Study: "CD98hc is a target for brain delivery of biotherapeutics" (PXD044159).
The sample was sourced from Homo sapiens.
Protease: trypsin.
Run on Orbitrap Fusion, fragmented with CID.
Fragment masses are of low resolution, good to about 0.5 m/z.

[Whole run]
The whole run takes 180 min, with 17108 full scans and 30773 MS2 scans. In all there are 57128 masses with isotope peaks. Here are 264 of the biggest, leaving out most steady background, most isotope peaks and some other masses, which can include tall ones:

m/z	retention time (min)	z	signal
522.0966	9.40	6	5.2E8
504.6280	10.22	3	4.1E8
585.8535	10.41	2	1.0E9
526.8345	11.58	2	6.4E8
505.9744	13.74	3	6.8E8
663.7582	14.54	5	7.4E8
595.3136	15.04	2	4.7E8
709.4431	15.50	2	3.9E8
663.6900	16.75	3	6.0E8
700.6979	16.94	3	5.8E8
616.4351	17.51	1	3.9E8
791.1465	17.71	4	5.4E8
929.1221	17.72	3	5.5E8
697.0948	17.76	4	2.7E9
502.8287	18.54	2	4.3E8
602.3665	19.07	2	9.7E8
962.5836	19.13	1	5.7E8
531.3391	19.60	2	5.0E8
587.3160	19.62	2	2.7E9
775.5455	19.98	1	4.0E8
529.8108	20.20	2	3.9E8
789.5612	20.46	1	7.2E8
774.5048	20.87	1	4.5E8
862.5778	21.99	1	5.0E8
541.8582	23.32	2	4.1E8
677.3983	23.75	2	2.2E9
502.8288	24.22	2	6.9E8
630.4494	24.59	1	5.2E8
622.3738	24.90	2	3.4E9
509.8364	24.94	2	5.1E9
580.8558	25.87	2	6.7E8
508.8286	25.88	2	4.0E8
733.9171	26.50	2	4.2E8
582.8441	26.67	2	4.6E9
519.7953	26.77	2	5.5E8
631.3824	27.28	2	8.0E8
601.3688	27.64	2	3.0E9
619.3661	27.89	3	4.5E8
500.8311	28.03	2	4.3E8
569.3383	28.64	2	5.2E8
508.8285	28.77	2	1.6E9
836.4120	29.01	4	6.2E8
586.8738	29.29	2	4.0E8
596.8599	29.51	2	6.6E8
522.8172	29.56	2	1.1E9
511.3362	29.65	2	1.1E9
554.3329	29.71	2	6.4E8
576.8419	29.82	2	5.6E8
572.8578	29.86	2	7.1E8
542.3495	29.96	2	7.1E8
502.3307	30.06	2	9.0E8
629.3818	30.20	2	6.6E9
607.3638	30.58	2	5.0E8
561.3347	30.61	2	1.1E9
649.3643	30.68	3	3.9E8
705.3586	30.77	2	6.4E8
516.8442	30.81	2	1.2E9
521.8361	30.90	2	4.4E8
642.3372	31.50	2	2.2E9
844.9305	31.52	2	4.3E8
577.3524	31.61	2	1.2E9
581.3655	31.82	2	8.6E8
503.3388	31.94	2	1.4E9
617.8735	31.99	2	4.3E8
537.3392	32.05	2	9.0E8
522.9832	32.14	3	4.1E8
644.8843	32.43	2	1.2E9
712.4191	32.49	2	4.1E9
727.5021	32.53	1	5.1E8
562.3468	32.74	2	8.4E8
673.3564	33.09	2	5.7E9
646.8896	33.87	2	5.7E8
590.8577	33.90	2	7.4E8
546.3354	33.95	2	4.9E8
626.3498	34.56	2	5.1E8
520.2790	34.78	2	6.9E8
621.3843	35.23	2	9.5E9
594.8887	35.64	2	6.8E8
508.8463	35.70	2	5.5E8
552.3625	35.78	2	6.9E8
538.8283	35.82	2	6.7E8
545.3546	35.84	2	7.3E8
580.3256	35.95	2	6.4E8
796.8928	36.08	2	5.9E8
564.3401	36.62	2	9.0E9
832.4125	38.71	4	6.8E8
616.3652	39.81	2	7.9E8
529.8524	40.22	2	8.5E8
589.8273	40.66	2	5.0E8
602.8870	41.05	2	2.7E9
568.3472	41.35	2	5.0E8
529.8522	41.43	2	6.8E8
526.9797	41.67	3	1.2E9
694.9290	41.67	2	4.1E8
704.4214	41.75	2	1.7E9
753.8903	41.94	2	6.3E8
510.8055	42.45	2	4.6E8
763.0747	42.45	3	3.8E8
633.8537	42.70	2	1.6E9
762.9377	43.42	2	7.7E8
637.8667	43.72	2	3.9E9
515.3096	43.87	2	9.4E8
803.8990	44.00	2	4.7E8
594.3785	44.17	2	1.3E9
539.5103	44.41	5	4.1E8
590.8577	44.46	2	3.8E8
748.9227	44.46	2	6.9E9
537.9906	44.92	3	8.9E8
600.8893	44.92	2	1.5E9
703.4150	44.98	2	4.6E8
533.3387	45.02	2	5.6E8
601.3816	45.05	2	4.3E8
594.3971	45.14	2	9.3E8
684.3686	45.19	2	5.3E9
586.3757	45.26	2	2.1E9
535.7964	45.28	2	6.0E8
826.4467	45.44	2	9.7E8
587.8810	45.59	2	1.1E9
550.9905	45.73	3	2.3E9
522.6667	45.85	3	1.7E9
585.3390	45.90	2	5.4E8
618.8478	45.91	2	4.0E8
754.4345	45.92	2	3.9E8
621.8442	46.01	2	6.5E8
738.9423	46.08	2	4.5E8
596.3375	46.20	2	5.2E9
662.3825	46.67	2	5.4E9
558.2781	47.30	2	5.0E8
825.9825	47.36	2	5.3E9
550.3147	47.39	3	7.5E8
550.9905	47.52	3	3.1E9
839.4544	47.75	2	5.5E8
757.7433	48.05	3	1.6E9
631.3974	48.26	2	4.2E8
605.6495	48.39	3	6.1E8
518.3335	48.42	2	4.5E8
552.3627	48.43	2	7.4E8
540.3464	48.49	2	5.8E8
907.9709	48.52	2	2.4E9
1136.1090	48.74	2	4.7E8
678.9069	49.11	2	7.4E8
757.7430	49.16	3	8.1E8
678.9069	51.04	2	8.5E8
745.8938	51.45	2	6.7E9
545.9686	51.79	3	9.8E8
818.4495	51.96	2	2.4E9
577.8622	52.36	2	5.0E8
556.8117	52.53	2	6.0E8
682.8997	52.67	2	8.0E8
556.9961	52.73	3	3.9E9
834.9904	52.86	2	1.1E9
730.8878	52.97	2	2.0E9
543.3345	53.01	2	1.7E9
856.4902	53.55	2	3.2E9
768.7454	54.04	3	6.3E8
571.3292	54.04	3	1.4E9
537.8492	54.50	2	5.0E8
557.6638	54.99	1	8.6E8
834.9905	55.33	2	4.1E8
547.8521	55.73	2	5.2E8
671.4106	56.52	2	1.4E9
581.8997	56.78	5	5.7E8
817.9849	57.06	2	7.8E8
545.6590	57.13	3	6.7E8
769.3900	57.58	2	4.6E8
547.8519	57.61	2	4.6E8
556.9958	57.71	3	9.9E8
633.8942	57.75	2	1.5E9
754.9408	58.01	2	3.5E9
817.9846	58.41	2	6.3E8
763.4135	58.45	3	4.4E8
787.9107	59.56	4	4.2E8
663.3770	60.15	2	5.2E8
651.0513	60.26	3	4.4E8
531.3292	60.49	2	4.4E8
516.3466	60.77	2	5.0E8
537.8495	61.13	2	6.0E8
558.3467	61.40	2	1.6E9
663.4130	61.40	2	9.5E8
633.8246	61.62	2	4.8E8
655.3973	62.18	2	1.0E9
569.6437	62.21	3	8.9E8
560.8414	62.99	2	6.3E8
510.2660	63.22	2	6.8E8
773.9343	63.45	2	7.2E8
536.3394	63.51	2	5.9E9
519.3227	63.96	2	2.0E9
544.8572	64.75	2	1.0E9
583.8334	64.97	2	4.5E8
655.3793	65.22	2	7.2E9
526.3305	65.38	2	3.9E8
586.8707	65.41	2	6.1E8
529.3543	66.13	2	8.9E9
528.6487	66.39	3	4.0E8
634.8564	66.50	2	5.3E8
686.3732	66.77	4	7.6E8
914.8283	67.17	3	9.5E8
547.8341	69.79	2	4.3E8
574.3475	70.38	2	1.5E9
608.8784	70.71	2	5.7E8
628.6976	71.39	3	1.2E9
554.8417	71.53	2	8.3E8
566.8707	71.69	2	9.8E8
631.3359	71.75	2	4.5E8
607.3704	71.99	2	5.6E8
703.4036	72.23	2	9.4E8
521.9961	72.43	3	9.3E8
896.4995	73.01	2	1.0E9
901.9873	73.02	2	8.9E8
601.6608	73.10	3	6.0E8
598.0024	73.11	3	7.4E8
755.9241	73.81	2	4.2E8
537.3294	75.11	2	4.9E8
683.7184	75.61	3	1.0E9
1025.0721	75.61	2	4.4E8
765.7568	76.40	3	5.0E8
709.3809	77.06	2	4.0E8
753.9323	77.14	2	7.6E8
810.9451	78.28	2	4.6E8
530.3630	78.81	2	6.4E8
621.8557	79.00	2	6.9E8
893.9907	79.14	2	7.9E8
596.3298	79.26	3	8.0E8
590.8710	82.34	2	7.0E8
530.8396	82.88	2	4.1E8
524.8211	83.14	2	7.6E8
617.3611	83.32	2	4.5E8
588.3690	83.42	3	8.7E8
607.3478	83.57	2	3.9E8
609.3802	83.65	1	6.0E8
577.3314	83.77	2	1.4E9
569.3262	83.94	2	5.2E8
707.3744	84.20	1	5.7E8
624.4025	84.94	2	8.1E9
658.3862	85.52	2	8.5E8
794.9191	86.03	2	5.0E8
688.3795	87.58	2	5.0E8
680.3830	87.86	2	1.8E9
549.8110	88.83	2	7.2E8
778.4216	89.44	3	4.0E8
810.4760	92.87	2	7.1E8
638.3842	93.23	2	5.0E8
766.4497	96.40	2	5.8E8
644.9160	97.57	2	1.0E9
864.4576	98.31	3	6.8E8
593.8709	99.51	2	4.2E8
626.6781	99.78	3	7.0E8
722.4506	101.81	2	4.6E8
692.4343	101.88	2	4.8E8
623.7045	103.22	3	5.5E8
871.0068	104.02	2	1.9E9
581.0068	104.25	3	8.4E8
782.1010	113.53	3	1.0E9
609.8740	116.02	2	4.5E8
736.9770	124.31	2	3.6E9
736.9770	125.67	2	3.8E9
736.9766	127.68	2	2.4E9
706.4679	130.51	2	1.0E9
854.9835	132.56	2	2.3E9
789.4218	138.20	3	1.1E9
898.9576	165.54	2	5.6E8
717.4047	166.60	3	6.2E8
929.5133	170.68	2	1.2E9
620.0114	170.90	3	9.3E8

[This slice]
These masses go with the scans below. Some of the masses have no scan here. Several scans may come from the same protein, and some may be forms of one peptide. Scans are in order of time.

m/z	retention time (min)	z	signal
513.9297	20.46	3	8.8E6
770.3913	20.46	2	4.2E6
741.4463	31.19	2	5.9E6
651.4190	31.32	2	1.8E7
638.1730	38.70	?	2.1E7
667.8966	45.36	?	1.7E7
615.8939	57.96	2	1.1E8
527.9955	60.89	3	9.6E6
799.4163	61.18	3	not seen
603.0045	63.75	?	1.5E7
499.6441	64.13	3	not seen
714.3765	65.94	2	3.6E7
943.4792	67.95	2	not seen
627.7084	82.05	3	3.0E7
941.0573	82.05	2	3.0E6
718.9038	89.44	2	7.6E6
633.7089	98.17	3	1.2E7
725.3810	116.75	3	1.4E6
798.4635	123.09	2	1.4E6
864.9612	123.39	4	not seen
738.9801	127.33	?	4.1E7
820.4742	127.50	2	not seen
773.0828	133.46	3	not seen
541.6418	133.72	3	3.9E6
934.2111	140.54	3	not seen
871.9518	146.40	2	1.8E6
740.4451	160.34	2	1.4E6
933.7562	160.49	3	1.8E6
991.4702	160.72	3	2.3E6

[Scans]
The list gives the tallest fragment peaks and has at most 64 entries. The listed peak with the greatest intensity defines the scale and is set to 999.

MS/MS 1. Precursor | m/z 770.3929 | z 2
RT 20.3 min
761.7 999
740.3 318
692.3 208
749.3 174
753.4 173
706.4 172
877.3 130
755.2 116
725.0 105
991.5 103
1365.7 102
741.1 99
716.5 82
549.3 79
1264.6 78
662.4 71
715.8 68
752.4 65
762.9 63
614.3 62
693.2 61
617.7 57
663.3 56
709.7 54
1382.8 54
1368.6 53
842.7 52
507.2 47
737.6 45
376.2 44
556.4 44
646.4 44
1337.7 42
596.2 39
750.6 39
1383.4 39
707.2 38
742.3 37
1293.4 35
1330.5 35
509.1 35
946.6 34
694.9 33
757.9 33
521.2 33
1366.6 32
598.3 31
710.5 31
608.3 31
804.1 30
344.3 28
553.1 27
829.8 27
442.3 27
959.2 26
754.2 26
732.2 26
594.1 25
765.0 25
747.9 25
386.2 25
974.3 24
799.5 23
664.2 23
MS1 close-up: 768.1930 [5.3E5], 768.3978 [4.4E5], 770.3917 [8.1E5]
Explained peaks:
- 594.1: y4
- 877.3: y7
- 991.5: y8
- 549.3: b2
- 946.6: b6
- 1365.7: b9
- 974.3: y8-NH3
- 646.4: b3-NH3
- 742.3: b4-H2O
- 1337.7: a9
- 761.7: prec-H2O(2+)
- 1366.6: b9 isotope
Suggested sequence: [TMT6plex]-YRNPVSQC[Carbamidomethyl]MR, very likely
Protein: TAR DNA-binding protein 43 (TARDBP, Q13148)

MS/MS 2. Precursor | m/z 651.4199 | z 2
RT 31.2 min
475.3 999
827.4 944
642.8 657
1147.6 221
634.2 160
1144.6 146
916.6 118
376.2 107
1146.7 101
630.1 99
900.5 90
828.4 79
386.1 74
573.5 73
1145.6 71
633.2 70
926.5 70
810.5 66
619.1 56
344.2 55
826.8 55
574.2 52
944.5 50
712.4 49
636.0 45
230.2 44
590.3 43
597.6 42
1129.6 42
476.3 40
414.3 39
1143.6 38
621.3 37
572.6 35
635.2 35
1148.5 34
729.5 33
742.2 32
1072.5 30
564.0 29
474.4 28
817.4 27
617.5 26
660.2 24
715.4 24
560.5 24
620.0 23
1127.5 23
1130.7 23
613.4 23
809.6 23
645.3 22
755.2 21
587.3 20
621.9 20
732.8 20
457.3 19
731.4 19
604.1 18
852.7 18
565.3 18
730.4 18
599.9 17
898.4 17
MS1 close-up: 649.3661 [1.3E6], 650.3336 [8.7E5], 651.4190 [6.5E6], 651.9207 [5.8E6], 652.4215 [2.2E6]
Explained peaks:
- 376.2: y1
- 475.3: y2
- 590.3: y3
- 817.4: y5
- 916.6: y6
- 386.1: b1
- 613.4: b3
- 712.4: b4
- 827.4: b5
- 926.5: b6
- 810.5: b5-NH3
- 642.8: prec-H2O(2+)
- 476.3: y2 isotope
- 828.4: b5 isotope
Suggested sequence: [TMT6plex]-RVQVDVK[TMT6plex], near certain
Protein: Transcription intermediary factor 1-beta (TRIM28, Q13263)

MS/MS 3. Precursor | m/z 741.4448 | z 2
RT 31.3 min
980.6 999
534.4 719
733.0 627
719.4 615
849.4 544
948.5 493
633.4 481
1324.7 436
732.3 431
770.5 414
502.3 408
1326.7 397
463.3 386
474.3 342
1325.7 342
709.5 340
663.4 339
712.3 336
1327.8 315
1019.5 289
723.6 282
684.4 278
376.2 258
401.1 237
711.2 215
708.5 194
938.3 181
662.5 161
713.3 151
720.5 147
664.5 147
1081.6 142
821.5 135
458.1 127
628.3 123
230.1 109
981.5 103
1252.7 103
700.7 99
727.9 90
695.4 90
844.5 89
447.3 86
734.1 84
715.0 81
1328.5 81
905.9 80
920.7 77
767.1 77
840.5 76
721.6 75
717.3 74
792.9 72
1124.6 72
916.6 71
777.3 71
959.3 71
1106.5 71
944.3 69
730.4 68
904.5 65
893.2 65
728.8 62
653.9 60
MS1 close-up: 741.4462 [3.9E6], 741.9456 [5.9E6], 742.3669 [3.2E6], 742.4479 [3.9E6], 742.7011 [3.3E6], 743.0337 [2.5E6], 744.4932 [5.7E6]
Explained peaks:
- 376.2: y1
- 463.3: y2
- 534.4: y3
- 633.4: y4
- 770.5: y5
- 980.6: y7
- 1081.6: y8
- 401.1: b2
- 502.3: b3
- 712.3: b5
- 849.4: b6
- 948.5: b7
- 1019.5: b8
- 1106.5: b9
- 695.4: b5-NH3
- 474.3: a3
- 684.4: a5
- 821.5: a6
- 920.7: a7
- 732.3: prec-H2O(2+)
- 713.3: b5 isotope
- 981.5: y7 isotope
Suggested sequence: [TMT6plex]-GNTPLHVASK[TMT6plex], near certain
Protein: ARF GTPase-activating protein GIT2 (GIT2, Q14161)

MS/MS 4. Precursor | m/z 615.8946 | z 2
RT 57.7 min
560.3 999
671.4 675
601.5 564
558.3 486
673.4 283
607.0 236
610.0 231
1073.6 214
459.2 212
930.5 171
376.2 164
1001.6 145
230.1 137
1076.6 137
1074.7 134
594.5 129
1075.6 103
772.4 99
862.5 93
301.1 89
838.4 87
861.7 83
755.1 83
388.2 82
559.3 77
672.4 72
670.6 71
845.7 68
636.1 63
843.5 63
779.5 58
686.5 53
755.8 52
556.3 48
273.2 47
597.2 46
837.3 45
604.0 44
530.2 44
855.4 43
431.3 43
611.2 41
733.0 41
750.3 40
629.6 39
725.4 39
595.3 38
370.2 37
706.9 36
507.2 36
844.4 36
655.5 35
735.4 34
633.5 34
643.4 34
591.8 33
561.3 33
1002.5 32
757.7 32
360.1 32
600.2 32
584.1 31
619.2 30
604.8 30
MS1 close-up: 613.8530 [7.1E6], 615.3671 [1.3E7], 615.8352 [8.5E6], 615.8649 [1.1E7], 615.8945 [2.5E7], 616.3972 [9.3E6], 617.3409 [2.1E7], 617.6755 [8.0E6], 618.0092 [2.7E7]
Explained peaks:
- 376.2: y1
- 560.3: y3
- 673.4: y4
- 772.4: y5
- 843.5: y6
- 930.5: y7
- 301.1: b1
- 388.2: b2
- 459.2: b3
- 558.3: b4
- 671.4: b5
- 855.4: b7
- 370.2: b2-H2O
- 750.3: b6-H2O
- 273.2: a1
- 360.1: a2
- 431.3: a3
- 643.4: a5
- 607.0: prec-H2O(2+)
- 559.3: b4 isotope
- 561.3: y3 isotope
- 672.4: b5 isotope
- 844.4: y6 isotope
Suggested sequence: [TMT6plex]-ASAVIPSK[TMT6plex], near certain
Protein: Inter-alpha-trypsin inhibitor heavy chain H5 (ITIH5, Q86UX2)

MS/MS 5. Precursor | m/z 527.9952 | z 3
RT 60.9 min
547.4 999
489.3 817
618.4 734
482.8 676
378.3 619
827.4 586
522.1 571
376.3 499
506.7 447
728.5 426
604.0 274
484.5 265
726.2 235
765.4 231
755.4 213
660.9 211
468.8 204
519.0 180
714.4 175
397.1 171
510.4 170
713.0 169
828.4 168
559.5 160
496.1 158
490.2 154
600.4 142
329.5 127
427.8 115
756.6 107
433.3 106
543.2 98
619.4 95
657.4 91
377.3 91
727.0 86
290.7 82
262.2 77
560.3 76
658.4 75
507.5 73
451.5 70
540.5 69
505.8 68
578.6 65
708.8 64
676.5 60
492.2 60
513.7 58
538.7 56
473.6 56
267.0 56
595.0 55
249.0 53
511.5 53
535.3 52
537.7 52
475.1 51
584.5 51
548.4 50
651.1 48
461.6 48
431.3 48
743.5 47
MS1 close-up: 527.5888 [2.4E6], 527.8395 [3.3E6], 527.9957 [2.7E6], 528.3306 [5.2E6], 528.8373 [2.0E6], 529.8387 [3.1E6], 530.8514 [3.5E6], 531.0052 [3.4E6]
Explained peaks:
- 376.3: y1
- 489.3: y2
- 618.4: y3
- 755.4: y4
- 378.3: y4(2+)
- 427.8: y5(2+)
- 543.2: b3
- 600.4: b4
- 728.5: b5
- 827.4: b6
- 482.8: b7(2+)
- 547.4: b8(2+)
- 604.0: b9(2+)
- 522.1: prec-H2O(3+)
- 377.3: y1 isotope
- 490.2: y2 isotope
- 619.4: y3 isotope
- 756.6: y4 isotope
- 828.4: b6 isotope
Suggested sequence: [TMT6plex]-VLTGQVHELK[TMT6plex], near certain
Protein: Ceramide synthase 1 (CERS1, P27544)

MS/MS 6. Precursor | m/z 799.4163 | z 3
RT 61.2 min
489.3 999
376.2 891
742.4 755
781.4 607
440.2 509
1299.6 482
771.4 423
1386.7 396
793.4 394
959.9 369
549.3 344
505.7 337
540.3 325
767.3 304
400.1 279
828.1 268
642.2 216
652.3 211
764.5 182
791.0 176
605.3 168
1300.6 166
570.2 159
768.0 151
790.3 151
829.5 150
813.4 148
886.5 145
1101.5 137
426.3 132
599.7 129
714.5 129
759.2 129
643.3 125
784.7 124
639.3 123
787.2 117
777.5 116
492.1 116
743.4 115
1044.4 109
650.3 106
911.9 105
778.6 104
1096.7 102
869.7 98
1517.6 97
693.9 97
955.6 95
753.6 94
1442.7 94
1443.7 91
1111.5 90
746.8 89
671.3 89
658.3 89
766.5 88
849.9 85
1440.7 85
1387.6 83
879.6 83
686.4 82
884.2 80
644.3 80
Explained peaks:
- 658.3: y6
- 771.4: y7
- 886.5: y8
- 1044.4: y10
- 1101.5: y11
- 1299.6: y13
- 650.3: y13(2+)
- 1386.7: y14
- 693.9: y14(2+)
- 1517.6: y15
- 759.2: y15(2+)
- 828.1: y16(2+)
- 605.3: b3
- 742.4: b4
- 879.6: b5
- 440.2: b5(2+)
- 505.7: b6(2+)
- 549.3: b7(2+)
- 813.4: b13(2+)
- 955.6: b16(2+)
- 1111.5: b19(2+)
- 793.4: prec-H2O(3+)
- 743.4: b4 isotope
- 1300.6: y13 isotope
- 1387.6: y14 isotope
Suggested sequence: [TMT6plex]-VYIHHMSPTGGTDINGALQR, near certain
Protein: Inter-alpha-trypsin inhibitor heavy chain H5 (ITIH5, Q86UX2)

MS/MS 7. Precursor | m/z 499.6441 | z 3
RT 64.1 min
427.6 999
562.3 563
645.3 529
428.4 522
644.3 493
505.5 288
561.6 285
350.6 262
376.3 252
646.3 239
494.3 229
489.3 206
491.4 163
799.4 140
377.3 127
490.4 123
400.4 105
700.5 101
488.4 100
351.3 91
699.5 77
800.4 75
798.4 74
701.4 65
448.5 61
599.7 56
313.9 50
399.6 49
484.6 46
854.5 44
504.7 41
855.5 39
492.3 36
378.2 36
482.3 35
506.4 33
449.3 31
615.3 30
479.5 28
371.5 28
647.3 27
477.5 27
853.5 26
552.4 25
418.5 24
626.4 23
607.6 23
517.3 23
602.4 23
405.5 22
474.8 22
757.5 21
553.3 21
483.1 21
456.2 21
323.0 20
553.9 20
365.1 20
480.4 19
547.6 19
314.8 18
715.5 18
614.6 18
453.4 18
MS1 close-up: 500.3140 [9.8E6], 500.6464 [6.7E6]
Explained peaks:
- 376.3: y1
- 489.3: y2
- 602.4: y3
- 699.5: y4
- 853.5: y6
- 427.6: y6(2+)
- 491.4: y7(2+)
- 644.3: b5
- 798.4: b7
- 561.6: b10(2+) or y9-H2O(2+)
Suggested sequence: [TMT6plex]-GAGTQPGPLLK[TMT6plex], near certain
Protein: Inter-alpha-trypsin inhibitor heavy chain H5 (ITIH5, Q86UX2)

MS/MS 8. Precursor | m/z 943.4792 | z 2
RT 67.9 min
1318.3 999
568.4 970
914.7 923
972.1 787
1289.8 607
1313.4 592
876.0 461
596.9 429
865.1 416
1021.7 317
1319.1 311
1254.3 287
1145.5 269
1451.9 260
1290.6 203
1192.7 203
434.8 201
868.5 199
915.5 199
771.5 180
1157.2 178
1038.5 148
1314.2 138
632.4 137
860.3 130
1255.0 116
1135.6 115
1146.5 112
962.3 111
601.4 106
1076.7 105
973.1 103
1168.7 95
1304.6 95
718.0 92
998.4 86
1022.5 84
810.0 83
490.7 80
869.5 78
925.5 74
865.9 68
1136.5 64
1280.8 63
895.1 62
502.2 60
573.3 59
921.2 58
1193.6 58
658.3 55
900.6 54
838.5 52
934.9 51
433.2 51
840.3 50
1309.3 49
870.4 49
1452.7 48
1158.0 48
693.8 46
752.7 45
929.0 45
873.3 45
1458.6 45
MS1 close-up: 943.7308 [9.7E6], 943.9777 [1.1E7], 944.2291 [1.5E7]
Explained peaks: no ion series assigned
Suggested sequence: unknown

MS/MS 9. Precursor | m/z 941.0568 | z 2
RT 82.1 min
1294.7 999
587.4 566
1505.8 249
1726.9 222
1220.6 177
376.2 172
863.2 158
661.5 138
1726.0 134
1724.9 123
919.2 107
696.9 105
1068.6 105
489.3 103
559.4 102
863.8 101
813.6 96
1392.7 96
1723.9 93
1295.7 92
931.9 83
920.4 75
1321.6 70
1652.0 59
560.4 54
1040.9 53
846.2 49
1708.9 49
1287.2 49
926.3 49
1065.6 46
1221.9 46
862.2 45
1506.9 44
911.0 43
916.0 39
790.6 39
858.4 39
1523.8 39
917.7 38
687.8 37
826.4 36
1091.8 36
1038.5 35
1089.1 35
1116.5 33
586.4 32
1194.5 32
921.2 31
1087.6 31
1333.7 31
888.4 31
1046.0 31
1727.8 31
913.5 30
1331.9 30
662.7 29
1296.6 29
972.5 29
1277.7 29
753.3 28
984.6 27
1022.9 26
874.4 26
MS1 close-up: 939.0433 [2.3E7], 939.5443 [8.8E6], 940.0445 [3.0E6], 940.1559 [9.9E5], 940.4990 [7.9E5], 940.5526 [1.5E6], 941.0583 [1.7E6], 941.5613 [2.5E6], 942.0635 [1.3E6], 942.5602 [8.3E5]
Explained peaks:
- 376.2: y1
- 489.3: y2
- 560.4: y3
- 661.5: y4
- 790.6: y5
- 1068.6: y7
- 1294.7: y9
- 587.4: b1
- 813.6: b3
- 1220.6: b6
- 1321.6: b7
- 1392.7: b8
- 696.9: b8(2+)
- 1505.8: b9
- 1277.7: y9-NH3
- 559.4: a1
- 931.9: prec-H2O(2+)
- 662.7: y4 isotope
- 1295.7: y9 isotope
- 1506.9: b9 isotope
Suggested sequence: [TMT6plex]-K[TMT6plex]PEMFETAIK[TMT6plex], near certain
Protein: General transcription factor II-I (GTF2I, P78347)

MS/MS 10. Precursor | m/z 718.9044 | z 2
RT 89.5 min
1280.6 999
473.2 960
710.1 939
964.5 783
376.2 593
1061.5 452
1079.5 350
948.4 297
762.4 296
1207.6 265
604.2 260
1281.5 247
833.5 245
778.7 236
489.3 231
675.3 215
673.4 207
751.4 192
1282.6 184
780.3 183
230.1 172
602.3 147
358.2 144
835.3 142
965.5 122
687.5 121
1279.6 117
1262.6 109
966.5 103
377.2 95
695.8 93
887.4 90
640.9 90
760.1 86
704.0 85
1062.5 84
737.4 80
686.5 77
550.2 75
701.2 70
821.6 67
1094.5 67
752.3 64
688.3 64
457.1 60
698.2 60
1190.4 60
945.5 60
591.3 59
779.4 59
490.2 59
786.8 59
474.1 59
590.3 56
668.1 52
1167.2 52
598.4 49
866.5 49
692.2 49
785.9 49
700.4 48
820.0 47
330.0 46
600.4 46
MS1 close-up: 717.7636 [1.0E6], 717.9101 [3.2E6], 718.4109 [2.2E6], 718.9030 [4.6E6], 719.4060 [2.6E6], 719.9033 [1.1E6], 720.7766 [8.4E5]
Explained peaks:
- 376.2: y1
- 489.3: y2
- 602.3: y3
- 762.4: y4
- 833.5: y5
- 964.5: y6
- 1079.5: y7
- 358.2: b1
- 473.2: b2
- 604.2: b3
- 675.3: b4
- 835.3: b5
- 948.4: b6
- 1061.5: b7
- 710.1: prec-H2O(2+)
- 377.2: y1 isotope
- 474.1: b2 isotope
- 490.2: y2 isotope
- 965.5: y6 isotope
Suggested sequence: [TMT6plex]-QDMAC[Carbamidomethyl]LLK[TMT6plex], near certain
Protein: Keratin, type II cuticular Hb5 (KRT85, P78386) (or a close relative), a common contaminant

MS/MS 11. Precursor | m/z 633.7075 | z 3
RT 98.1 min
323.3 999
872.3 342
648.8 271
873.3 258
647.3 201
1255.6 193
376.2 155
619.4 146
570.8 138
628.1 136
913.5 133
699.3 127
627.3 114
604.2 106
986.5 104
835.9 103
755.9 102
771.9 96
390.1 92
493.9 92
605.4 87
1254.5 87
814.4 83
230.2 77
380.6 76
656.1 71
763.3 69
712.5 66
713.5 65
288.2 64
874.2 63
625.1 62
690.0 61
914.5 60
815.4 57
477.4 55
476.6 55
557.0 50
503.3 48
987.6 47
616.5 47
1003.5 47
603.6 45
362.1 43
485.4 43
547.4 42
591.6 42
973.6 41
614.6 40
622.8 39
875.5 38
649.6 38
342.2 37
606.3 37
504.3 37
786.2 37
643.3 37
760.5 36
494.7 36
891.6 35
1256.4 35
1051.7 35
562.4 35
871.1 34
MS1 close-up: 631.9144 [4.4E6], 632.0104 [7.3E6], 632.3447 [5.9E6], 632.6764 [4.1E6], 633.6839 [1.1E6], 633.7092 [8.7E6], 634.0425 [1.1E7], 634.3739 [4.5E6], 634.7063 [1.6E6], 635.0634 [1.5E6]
Explained peaks:
- 376.2: y1
- 323.3: y3(2+)
- 760.5: y4
- 380.6: y4(2+)
- 986.5: y6
- 493.9: y6(2+)
- 648.8: y9(2+)
- 699.3: y10(2+)
- 755.9: y11(2+)
- 390.1: b1
- 503.3: b2
- 604.2: b3
- 814.4: b5
- 913.5: b6
- 1254.5: b9
- 362.1: a1
- 914.5: b6 isotope
- 987.6: y6 isotope
Suggested sequence: [TMT6plex]-C[Carbamidomethyl]LTPLVPEDLRK[TMT6plex], near certain
Protein: Double-strand-break repair protein rad21 homolog (RAD21, O60216)

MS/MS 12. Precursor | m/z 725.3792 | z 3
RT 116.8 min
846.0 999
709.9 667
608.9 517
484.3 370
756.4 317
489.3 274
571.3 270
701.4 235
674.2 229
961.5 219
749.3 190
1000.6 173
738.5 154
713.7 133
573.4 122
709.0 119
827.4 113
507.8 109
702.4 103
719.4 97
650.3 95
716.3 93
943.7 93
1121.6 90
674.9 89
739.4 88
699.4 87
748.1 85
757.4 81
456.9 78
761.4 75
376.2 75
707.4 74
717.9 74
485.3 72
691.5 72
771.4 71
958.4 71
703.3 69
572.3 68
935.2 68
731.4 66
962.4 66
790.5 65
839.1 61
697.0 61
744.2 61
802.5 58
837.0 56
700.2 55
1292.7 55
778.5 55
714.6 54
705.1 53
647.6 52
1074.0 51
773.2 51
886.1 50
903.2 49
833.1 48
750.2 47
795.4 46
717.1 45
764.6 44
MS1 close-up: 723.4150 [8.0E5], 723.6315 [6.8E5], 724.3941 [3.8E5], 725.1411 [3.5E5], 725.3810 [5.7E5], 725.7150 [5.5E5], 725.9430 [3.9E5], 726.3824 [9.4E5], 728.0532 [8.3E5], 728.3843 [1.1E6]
Explained peaks:
- 484.3: y4
- 571.3: y5
- 699.4: y6
- 756.4: y7
- 827.4: y8
- 958.4: y9
- 771.4: b7
- 507.8: b10(2+)
- 608.9: b12(2+)
- 674.2: b13(2+)
- 709.9: b14(2+)
- 802.5: b16(2+)
- 846.0: b17(2+)
- 943.7: b19(2+)
- 1000.6: b20(2+)
- 573.4: b11(2+) or a5
- 738.5: b15(2+) or y7-H2O
- 719.4: prec-H2O(3+)
- 485.3: y4 isotope
- 572.3: y5 isotope
- 757.4: y7 isotope
Suggested sequence: [TMT6plex]-AASAAAVDAGMAMAGQSPVLR, very likely
Protein: Polypyrimidine tract-binding protein 1 (PTBP1, P26599)

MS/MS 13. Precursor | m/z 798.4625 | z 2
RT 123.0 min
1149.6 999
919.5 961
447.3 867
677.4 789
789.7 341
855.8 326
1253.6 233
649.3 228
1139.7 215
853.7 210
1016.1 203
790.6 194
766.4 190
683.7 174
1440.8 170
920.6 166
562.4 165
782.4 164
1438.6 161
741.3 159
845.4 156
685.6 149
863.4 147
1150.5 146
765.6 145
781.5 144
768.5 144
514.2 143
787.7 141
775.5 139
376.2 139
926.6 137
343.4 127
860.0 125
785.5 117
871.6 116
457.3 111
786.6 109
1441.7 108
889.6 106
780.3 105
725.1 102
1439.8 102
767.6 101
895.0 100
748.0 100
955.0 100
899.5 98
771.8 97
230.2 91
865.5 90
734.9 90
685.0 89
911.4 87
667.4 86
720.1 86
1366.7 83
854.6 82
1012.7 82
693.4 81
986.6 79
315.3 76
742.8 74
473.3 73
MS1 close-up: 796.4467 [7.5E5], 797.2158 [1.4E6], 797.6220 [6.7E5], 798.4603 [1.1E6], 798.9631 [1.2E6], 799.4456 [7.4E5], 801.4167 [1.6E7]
Explained peaks:
- 376.2: y1
- 447.3: y2
- 562.4: y3
- 919.5: y6
- 1139.7: y8
- 1253.6: y9
- 343.4: b1
- 457.3: b2
- 514.2: b3
- 677.4: b4
- 1149.6: b8
- 315.3: a1
- 649.3: a4
- 789.7: prec-H2O(2+)
- 920.6: y6 isotope
- 1150.5: b8 isotope
Suggested sequence: [TMT6plex]-LNGYPFLDAK[TMT6plex], near certain
Protein: H(+)/Cl(-) exchange transporter 3 (CLCN3, P51790)

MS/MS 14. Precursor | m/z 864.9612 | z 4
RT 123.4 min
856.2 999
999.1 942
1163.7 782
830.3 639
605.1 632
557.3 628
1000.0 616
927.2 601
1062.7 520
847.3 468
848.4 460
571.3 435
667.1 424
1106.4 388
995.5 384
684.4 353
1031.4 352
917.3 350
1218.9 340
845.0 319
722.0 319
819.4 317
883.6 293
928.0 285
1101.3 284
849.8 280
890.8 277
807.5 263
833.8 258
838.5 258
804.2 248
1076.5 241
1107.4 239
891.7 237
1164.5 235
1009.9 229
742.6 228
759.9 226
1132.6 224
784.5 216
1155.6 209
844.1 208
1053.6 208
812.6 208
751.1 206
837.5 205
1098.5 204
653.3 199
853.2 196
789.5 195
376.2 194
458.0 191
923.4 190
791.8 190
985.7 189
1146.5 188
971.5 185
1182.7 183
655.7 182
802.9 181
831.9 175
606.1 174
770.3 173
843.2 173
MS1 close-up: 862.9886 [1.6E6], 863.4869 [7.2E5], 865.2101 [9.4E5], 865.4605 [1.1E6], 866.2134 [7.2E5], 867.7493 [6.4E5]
Explained peaks:
- 376.2: y1
- 819.4: y12(2+)
- 883.6: y13(2+)
- 927.2: y14(2+)
- 999.1: y16(2+)
- 1106.4: y18(2+)
- 1163.7: y19(2+)
- 789.5: b5
- 802.9: b13(2+)
- 1053.6: y7-H2O
- 684.4: b4-H2O
- 837.5: b14-H2O(2+)
- 605.1: y8(2+) or b3
Suggested sequence: [TMT6plex]-YVLPSQTLNSQGSSQAQETHPLLGEWK[TMT6plex], very likely
Protein: Plexin-D1 (PLXND1, Q9Y4D7)

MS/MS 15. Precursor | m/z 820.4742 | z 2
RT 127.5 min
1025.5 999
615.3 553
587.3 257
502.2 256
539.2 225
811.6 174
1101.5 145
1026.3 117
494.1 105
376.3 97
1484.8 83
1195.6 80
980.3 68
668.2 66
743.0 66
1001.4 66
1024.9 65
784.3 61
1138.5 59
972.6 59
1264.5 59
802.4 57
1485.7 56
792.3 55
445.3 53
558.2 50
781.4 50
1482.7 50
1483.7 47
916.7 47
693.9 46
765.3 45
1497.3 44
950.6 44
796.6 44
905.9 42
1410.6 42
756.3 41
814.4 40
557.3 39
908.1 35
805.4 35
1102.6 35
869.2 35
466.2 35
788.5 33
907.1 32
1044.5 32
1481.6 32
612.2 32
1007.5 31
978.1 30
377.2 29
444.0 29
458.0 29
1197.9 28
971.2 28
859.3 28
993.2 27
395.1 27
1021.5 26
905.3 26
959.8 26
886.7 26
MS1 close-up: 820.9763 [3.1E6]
Explained peaks:
- 376.3: y1
- 539.2: y2
- 668.2: y3
- 781.4: y4
- 1025.5: y6
- 1138.5: y7
- 1195.6: y8
- 445.3: b2
- 502.2: b3
- 615.3: b4
- 859.3: b6
- 972.6: b7
- 1101.5: b8
- 1264.5: b9
- 1007.5: y6-H2O
- 587.3: a4
- 811.6: prec-H2O(2+)
- 377.2: y1 isotope
- 1026.3: y6 isotope
- 1102.6: b8 isotope
Suggested sequence: [TMT6plex]-SQGIPFLEYK[TMT6plex], near certain
Protein: Plexin-D1 (PLXND1, Q9Y4D7)

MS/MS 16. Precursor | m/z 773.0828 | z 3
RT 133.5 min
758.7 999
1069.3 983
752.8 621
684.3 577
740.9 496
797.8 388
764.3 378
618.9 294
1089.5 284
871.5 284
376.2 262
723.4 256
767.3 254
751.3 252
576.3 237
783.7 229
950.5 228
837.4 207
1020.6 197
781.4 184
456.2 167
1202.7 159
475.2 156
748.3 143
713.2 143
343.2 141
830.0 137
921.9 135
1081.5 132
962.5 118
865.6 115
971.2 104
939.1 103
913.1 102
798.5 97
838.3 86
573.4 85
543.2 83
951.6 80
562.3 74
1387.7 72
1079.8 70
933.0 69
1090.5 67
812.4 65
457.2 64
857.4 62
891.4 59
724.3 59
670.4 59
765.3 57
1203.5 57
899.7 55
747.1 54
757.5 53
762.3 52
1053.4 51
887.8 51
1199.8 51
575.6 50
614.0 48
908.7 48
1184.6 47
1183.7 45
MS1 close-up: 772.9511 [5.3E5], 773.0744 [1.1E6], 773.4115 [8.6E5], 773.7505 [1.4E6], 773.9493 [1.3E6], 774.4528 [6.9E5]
Explained peaks:
- 376.2: y1
- 475.2: y2
- 576.3: y3
- 723.4: y4
- 837.4: y5
- 950.5: y6
- 1081.5: y7
- 783.7: y11(2+)
- 887.8: y13(2+)
- 343.2: b1
- 543.2: b3
- 751.3: b5
- 562.3: b8(2+)
- 618.9: b9(2+)
- 684.3: b10(2+)
- 740.9: b11(2+)
- 797.8: b12(2+)
- 871.5: b13(2+)
- 921.9: b14(2+)
- 913.1: b14-H2O(2+)
- 962.5: b15-H2O(2+)
- 767.3: prec-H2O(3+)
- 724.3: y4 isotope
- 838.3: y5 isotope
- 951.6: y6 isotope
Suggested sequence: [TMT6plex]-LAEAHPDC[Carbamidomethyl]LMLNFTVK[TMT6plex], near certain
Protein: Negative elongation factor C/D (NELFCD, Q8IXH7)

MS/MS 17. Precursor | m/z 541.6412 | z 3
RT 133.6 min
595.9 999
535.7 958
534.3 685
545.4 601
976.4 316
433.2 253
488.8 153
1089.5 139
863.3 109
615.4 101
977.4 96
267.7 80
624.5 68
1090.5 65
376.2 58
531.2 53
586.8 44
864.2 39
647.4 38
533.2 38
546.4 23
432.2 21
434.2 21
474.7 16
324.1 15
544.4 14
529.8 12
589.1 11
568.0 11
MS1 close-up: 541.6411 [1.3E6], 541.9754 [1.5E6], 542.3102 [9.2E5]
Explained peaks: no ion series assigned
Suggested sequence: none found

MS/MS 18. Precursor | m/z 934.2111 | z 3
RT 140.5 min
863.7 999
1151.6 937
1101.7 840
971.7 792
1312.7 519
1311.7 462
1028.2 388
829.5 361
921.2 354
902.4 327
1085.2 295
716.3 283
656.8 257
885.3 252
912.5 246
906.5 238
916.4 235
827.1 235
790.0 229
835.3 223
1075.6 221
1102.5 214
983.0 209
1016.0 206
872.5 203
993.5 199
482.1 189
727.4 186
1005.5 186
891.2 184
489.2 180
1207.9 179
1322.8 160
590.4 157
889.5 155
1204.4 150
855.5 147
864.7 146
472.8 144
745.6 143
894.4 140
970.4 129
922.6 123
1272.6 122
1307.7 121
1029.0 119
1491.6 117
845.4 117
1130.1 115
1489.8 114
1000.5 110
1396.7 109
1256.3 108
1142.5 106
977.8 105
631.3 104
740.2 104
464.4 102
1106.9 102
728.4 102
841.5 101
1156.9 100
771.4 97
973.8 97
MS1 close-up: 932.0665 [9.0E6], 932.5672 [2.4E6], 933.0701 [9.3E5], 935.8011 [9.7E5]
Explained peaks:
- 489.2: y2
- 590.4: y3
- 727.4: y4
- 1311.7: y10
- 863.7: y12(2+)
- 921.2: y13(2+)
- 971.7: y14(2+)
- 1028.2: y15(2+)
- 1101.7: y16(2+)
- 1151.6: y17(2+)
- 1207.9: y18(2+)
- 1307.7: y20(2+)
- 872.5: y20(3+)
- 1075.6: b10
- 1489.8: b12
- 745.6: b12(2+)
- 894.4: b15(2+)
- 922.6: b16(2+)
- 1156.9: b20(2+)
- 841.5: b8-H2O
- 885.3: b15-H2O(2+)
- 1204.4: b21-H2O(2+)
Suggested sequence: SVSLIVFLTDGK[TMT6plex]PTVGETHTLK[TMT6plex], near certain
Protein: Inter-alpha-trypsin inhibitor heavy chain H5 (ITIH5, Q86UX2)

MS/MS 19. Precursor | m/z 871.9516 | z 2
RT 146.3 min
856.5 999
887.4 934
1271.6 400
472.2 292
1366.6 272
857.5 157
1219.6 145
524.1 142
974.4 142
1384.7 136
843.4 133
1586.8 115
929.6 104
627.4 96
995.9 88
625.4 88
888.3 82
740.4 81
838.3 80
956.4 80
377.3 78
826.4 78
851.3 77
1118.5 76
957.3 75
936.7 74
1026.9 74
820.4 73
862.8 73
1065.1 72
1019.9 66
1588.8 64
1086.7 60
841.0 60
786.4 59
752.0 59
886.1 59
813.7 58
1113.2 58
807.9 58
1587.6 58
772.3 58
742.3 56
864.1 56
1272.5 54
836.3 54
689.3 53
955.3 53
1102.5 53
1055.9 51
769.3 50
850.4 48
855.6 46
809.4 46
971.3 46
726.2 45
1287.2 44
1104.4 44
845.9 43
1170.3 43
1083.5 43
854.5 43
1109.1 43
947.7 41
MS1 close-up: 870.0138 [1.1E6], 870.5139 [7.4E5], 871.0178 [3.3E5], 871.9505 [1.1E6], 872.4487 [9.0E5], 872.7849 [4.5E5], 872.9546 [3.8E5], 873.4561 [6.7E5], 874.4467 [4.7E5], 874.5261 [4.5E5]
Explained peaks:
- 472.2: y4
- 769.3: y7
- 856.5: y8
- 1118.5: y10
- 1219.6: y11
- 1366.6: y12
- 377.3: b1
- 524.1: b2
- 625.4: b3
- 772.3: b4
- 887.4: b5
- 974.4: b6
- 1271.6: b9
- 1384.7: b10
- 956.4: b6-H2O
- 857.5: y8 isotope
- 888.3: b5 isotope
- 1272.5: b9 isotope
Suggested sequence: [TMT6plex]-FFTFDSPAELPSR, near certain
Protein: Torsin-4A (TOR4A, Q9NXH8)

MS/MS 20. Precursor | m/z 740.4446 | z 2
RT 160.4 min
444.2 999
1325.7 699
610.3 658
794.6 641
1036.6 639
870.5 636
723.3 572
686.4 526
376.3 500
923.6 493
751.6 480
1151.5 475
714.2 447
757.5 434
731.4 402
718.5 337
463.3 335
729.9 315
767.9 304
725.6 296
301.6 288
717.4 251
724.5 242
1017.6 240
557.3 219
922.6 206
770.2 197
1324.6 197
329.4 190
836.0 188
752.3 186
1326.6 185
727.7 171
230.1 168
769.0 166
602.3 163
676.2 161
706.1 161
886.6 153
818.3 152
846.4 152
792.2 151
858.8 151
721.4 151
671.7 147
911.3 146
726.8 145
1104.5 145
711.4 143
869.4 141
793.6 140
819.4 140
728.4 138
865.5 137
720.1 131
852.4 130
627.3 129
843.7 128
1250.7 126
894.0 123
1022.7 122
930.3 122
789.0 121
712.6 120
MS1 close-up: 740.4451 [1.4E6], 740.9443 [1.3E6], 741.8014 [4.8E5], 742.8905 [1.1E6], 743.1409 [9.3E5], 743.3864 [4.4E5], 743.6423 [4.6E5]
Explained peaks:
- 376.3: y1
- 463.3: y2
- 610.3: y3
- 723.3: y4
- 794.6: y5
- 923.6: y6
- 1036.6: y7
- 1151.5: y8
- 329.4: b1
- 444.2: b2
- 557.3: b3
- 686.4: b4
- 757.5: b5
- 870.5: b6
- 1017.6: b7
- 1104.5: b8
- 852.4: b6-H2O
- 731.4: prec-H2O(2+)
- 724.5: y4 isotope
Suggested sequence: [TMT6plex]-VDIEAIFSK[TMT6plex], near certain
Protein: RNA-binding Raly-like protein (RALYL, Q86SE5)

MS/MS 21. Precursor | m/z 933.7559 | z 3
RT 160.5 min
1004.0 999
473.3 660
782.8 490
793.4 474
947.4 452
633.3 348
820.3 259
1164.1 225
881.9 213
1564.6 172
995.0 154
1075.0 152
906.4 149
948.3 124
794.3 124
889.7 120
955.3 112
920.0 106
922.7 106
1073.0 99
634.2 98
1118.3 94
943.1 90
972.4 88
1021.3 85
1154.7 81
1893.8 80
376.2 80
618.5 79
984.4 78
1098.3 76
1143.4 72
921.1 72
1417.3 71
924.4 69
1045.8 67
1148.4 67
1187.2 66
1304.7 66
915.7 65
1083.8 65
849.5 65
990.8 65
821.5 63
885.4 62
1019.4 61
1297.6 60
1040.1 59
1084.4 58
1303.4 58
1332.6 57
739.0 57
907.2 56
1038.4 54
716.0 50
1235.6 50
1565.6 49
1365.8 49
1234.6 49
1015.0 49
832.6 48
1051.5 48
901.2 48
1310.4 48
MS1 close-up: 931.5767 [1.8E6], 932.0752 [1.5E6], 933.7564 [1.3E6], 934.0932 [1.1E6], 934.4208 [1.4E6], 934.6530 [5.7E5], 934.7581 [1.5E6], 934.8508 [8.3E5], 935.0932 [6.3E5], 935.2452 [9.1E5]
Explained peaks:
- 376.2: y1
- 473.3: y2
- 633.3: y3
- 793.4: y4
- 906.4: y5
- 1019.4: y6
- 1235.6: y8
- 618.5: y8(2+)
- 820.3: b5
- 1143.4: b7
- 1303.4: b8
- 1564.6: b10
- 782.8: b10(2+)
- 1893.8: b13
- 947.4: b13(2+)
- 1004.0: b14(2+)
- 1084.4: b15(2+)
- 1164.1: b16(2+)
- 881.9: b12-H2O(2+)
- 995.0: b14-H2O(2+)
- 1075.0: b15-H2O(2+)
- 634.2: y3 isotope
- 794.3: y4 isotope
- 821.5: b5 isotope
- 907.2: y5 isotope
- 1565.6: b10 isotope
Suggested sequence: [TMT6plex]-GC[Carbamidomethyl]EMIC[Carbamidomethyl]YC[Carbamidomethyl]NFSELLC[Carbamidomethyl]C[Carbamidomethyl]PK[TMT6plex], near certain
Protein: Scrapie-responsive protein 1 (SCRG1, O75711)

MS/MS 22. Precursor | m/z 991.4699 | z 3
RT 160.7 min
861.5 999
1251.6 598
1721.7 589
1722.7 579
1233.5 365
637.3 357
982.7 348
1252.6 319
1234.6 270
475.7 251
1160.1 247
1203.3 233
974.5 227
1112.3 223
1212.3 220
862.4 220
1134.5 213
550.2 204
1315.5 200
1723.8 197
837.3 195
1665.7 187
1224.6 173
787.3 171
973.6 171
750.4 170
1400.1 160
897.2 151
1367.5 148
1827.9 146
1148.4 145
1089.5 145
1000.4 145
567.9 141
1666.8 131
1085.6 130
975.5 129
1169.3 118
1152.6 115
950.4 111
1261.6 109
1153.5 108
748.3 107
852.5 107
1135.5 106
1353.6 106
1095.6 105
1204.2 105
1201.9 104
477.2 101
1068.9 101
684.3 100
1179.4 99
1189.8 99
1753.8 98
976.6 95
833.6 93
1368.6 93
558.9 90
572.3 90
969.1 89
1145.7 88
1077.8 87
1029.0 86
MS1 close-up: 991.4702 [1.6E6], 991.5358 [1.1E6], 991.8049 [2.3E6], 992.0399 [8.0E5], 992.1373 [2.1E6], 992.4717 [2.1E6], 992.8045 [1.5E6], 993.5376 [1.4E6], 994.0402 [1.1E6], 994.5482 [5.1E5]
Explained peaks:
- 550.2: y4
- 637.3: y5
- 750.4: y6
- 837.3: y7
- 974.5: y8
- 1089.5: y9
- 1367.5: y11
- 684.3: y11(2+)
- 1721.7: y14
- 861.5: y14(2+)
- 1315.5: y22(2+)
- 572.3: b3
- 787.3: b5
- 950.4: b6
- 1152.6: b8
- 1251.6: b9
- 1000.4: b15(2+)
- 1068.9: b16(2+)
- 1112.3: b17(2+)
- 1212.3: b19(2+)
- 1400.1: b22(2+)
- 852.5: y14-H2O(2+)
- 1134.5: b8-H2O
- 1233.5: b9-H2O
- 975.5: y8 isotope
- 1252.6: b9 isotope
- 1368.6: y11 isotope
- 1722.7: y14 isotope
Suggested sequence: [TMT6plex]-NPMTNYTTVPQEFMDHSISPFMR, near certain
Protein: Sulfotransferase 1A1 (SULT1A1, P50225)

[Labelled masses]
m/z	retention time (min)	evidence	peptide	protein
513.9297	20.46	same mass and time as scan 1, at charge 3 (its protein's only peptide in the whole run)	[TMT6plex]-YRNPVSQC[Carbamidomethyl]MR	TARDBP (rests on one peptide)
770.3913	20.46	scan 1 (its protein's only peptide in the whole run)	[TMT6plex]-YRNPVSQC[Carbamidomethyl]MR	TARDBP (rests on one peptide)
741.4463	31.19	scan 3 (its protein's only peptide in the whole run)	[TMT6plex]-GNTPLHVASK[TMT6plex]	GIT2 (rests on one peptide)
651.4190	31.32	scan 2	[TMT6plex]-RVQVDVK[TMT6plex]	TRIM28
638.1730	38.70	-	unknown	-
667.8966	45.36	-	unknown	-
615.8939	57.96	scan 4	[TMT6plex]-ASAVIPSK[TMT6plex]	ITIH5
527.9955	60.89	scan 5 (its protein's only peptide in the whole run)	[TMT6plex]-VLTGQVHELK[TMT6plex]	CERS1 (rests on one peptide)
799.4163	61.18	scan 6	[TMT6plex]-VYIHHMSPTGGTDINGALQR	ITIH5
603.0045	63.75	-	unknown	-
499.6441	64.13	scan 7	[TMT6plex]-GAGTQPGPLLK[TMT6plex]	ITIH5
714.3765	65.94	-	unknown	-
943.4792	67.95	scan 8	unknown	-
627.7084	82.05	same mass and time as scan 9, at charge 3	[TMT6plex]-K[TMT6plex]PEMFETAIK[TMT6plex]	GTF2I
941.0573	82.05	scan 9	[TMT6plex]-K[TMT6plex]PEMFETAIK[TMT6plex]	GTF2I
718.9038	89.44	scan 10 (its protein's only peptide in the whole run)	[TMT6plex]-QDMAC[Carbamidomethyl]LLK[TMT6plex]	KRT85 (or a close relative), a contaminant (rests on one peptide)
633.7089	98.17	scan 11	[TMT6plex]-C[Carbamidomethyl]LTPLVPEDLRK[TMT6plex]	RAD21
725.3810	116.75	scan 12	[TMT6plex]-AASAAAVDAGMAMAGQSPVLR	PTBP1
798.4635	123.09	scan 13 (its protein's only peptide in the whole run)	[TMT6plex]-LNGYPFLDAK[TMT6plex]	CLCN3 (rests on one peptide)
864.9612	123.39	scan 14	[TMT6plex]-YVLPSQTLNSQGSSQAQETHPLLGEWK[TMT6plex]	PLXND1
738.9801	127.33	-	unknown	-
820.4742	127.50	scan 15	[TMT6plex]-SQGIPFLEYK[TMT6plex]	PLXND1
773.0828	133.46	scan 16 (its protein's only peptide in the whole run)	[TMT6plex]-LAEAHPDC[Carbamidomethyl]LMLNFTVK[TMT6plex]	NELFCD (rests on one peptide)
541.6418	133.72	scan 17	unknown	-
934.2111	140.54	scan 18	SVSLIVFLTDGK[TMT6plex]PTVGETHTLK[TMT6plex]	ITIH5
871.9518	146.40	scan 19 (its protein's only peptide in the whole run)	[TMT6plex]-FFTFDSPAELPSR	TOR4A (rests on one peptide)
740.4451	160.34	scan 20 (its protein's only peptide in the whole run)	[TMT6plex]-VDIEAIFSK[TMT6plex]	RALYL (rests on one peptide)
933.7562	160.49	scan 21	[TMT6plex]-GC[Carbamidomethyl]EMIC[Carbamidomethyl]YC[Carbamidomethyl]NFSELLC[Carbamidomethyl]C[Carbamidomethyl]PK[TMT6plex]	SCRG1
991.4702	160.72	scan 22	[TMT6plex]-NPMTNYTTVPQEFMDHSISPFMR	SULT1A1

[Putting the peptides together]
- Scans 4, 6, 7 and 18: 4 peptides of Inter-alpha-trypsin inhibitor heavy chain H5 (ITIH5, Q86UX2). These scans cover residues 143-150, 360-379, 397-418 and 654-664 of its 942 residues.
- Scans 14 and 15: 2 peptides of Plexin-D1 (PLXND1, Q9Y4D7). These scans cover residues 1343-1352 and 1371-1397 of its 1925 residues.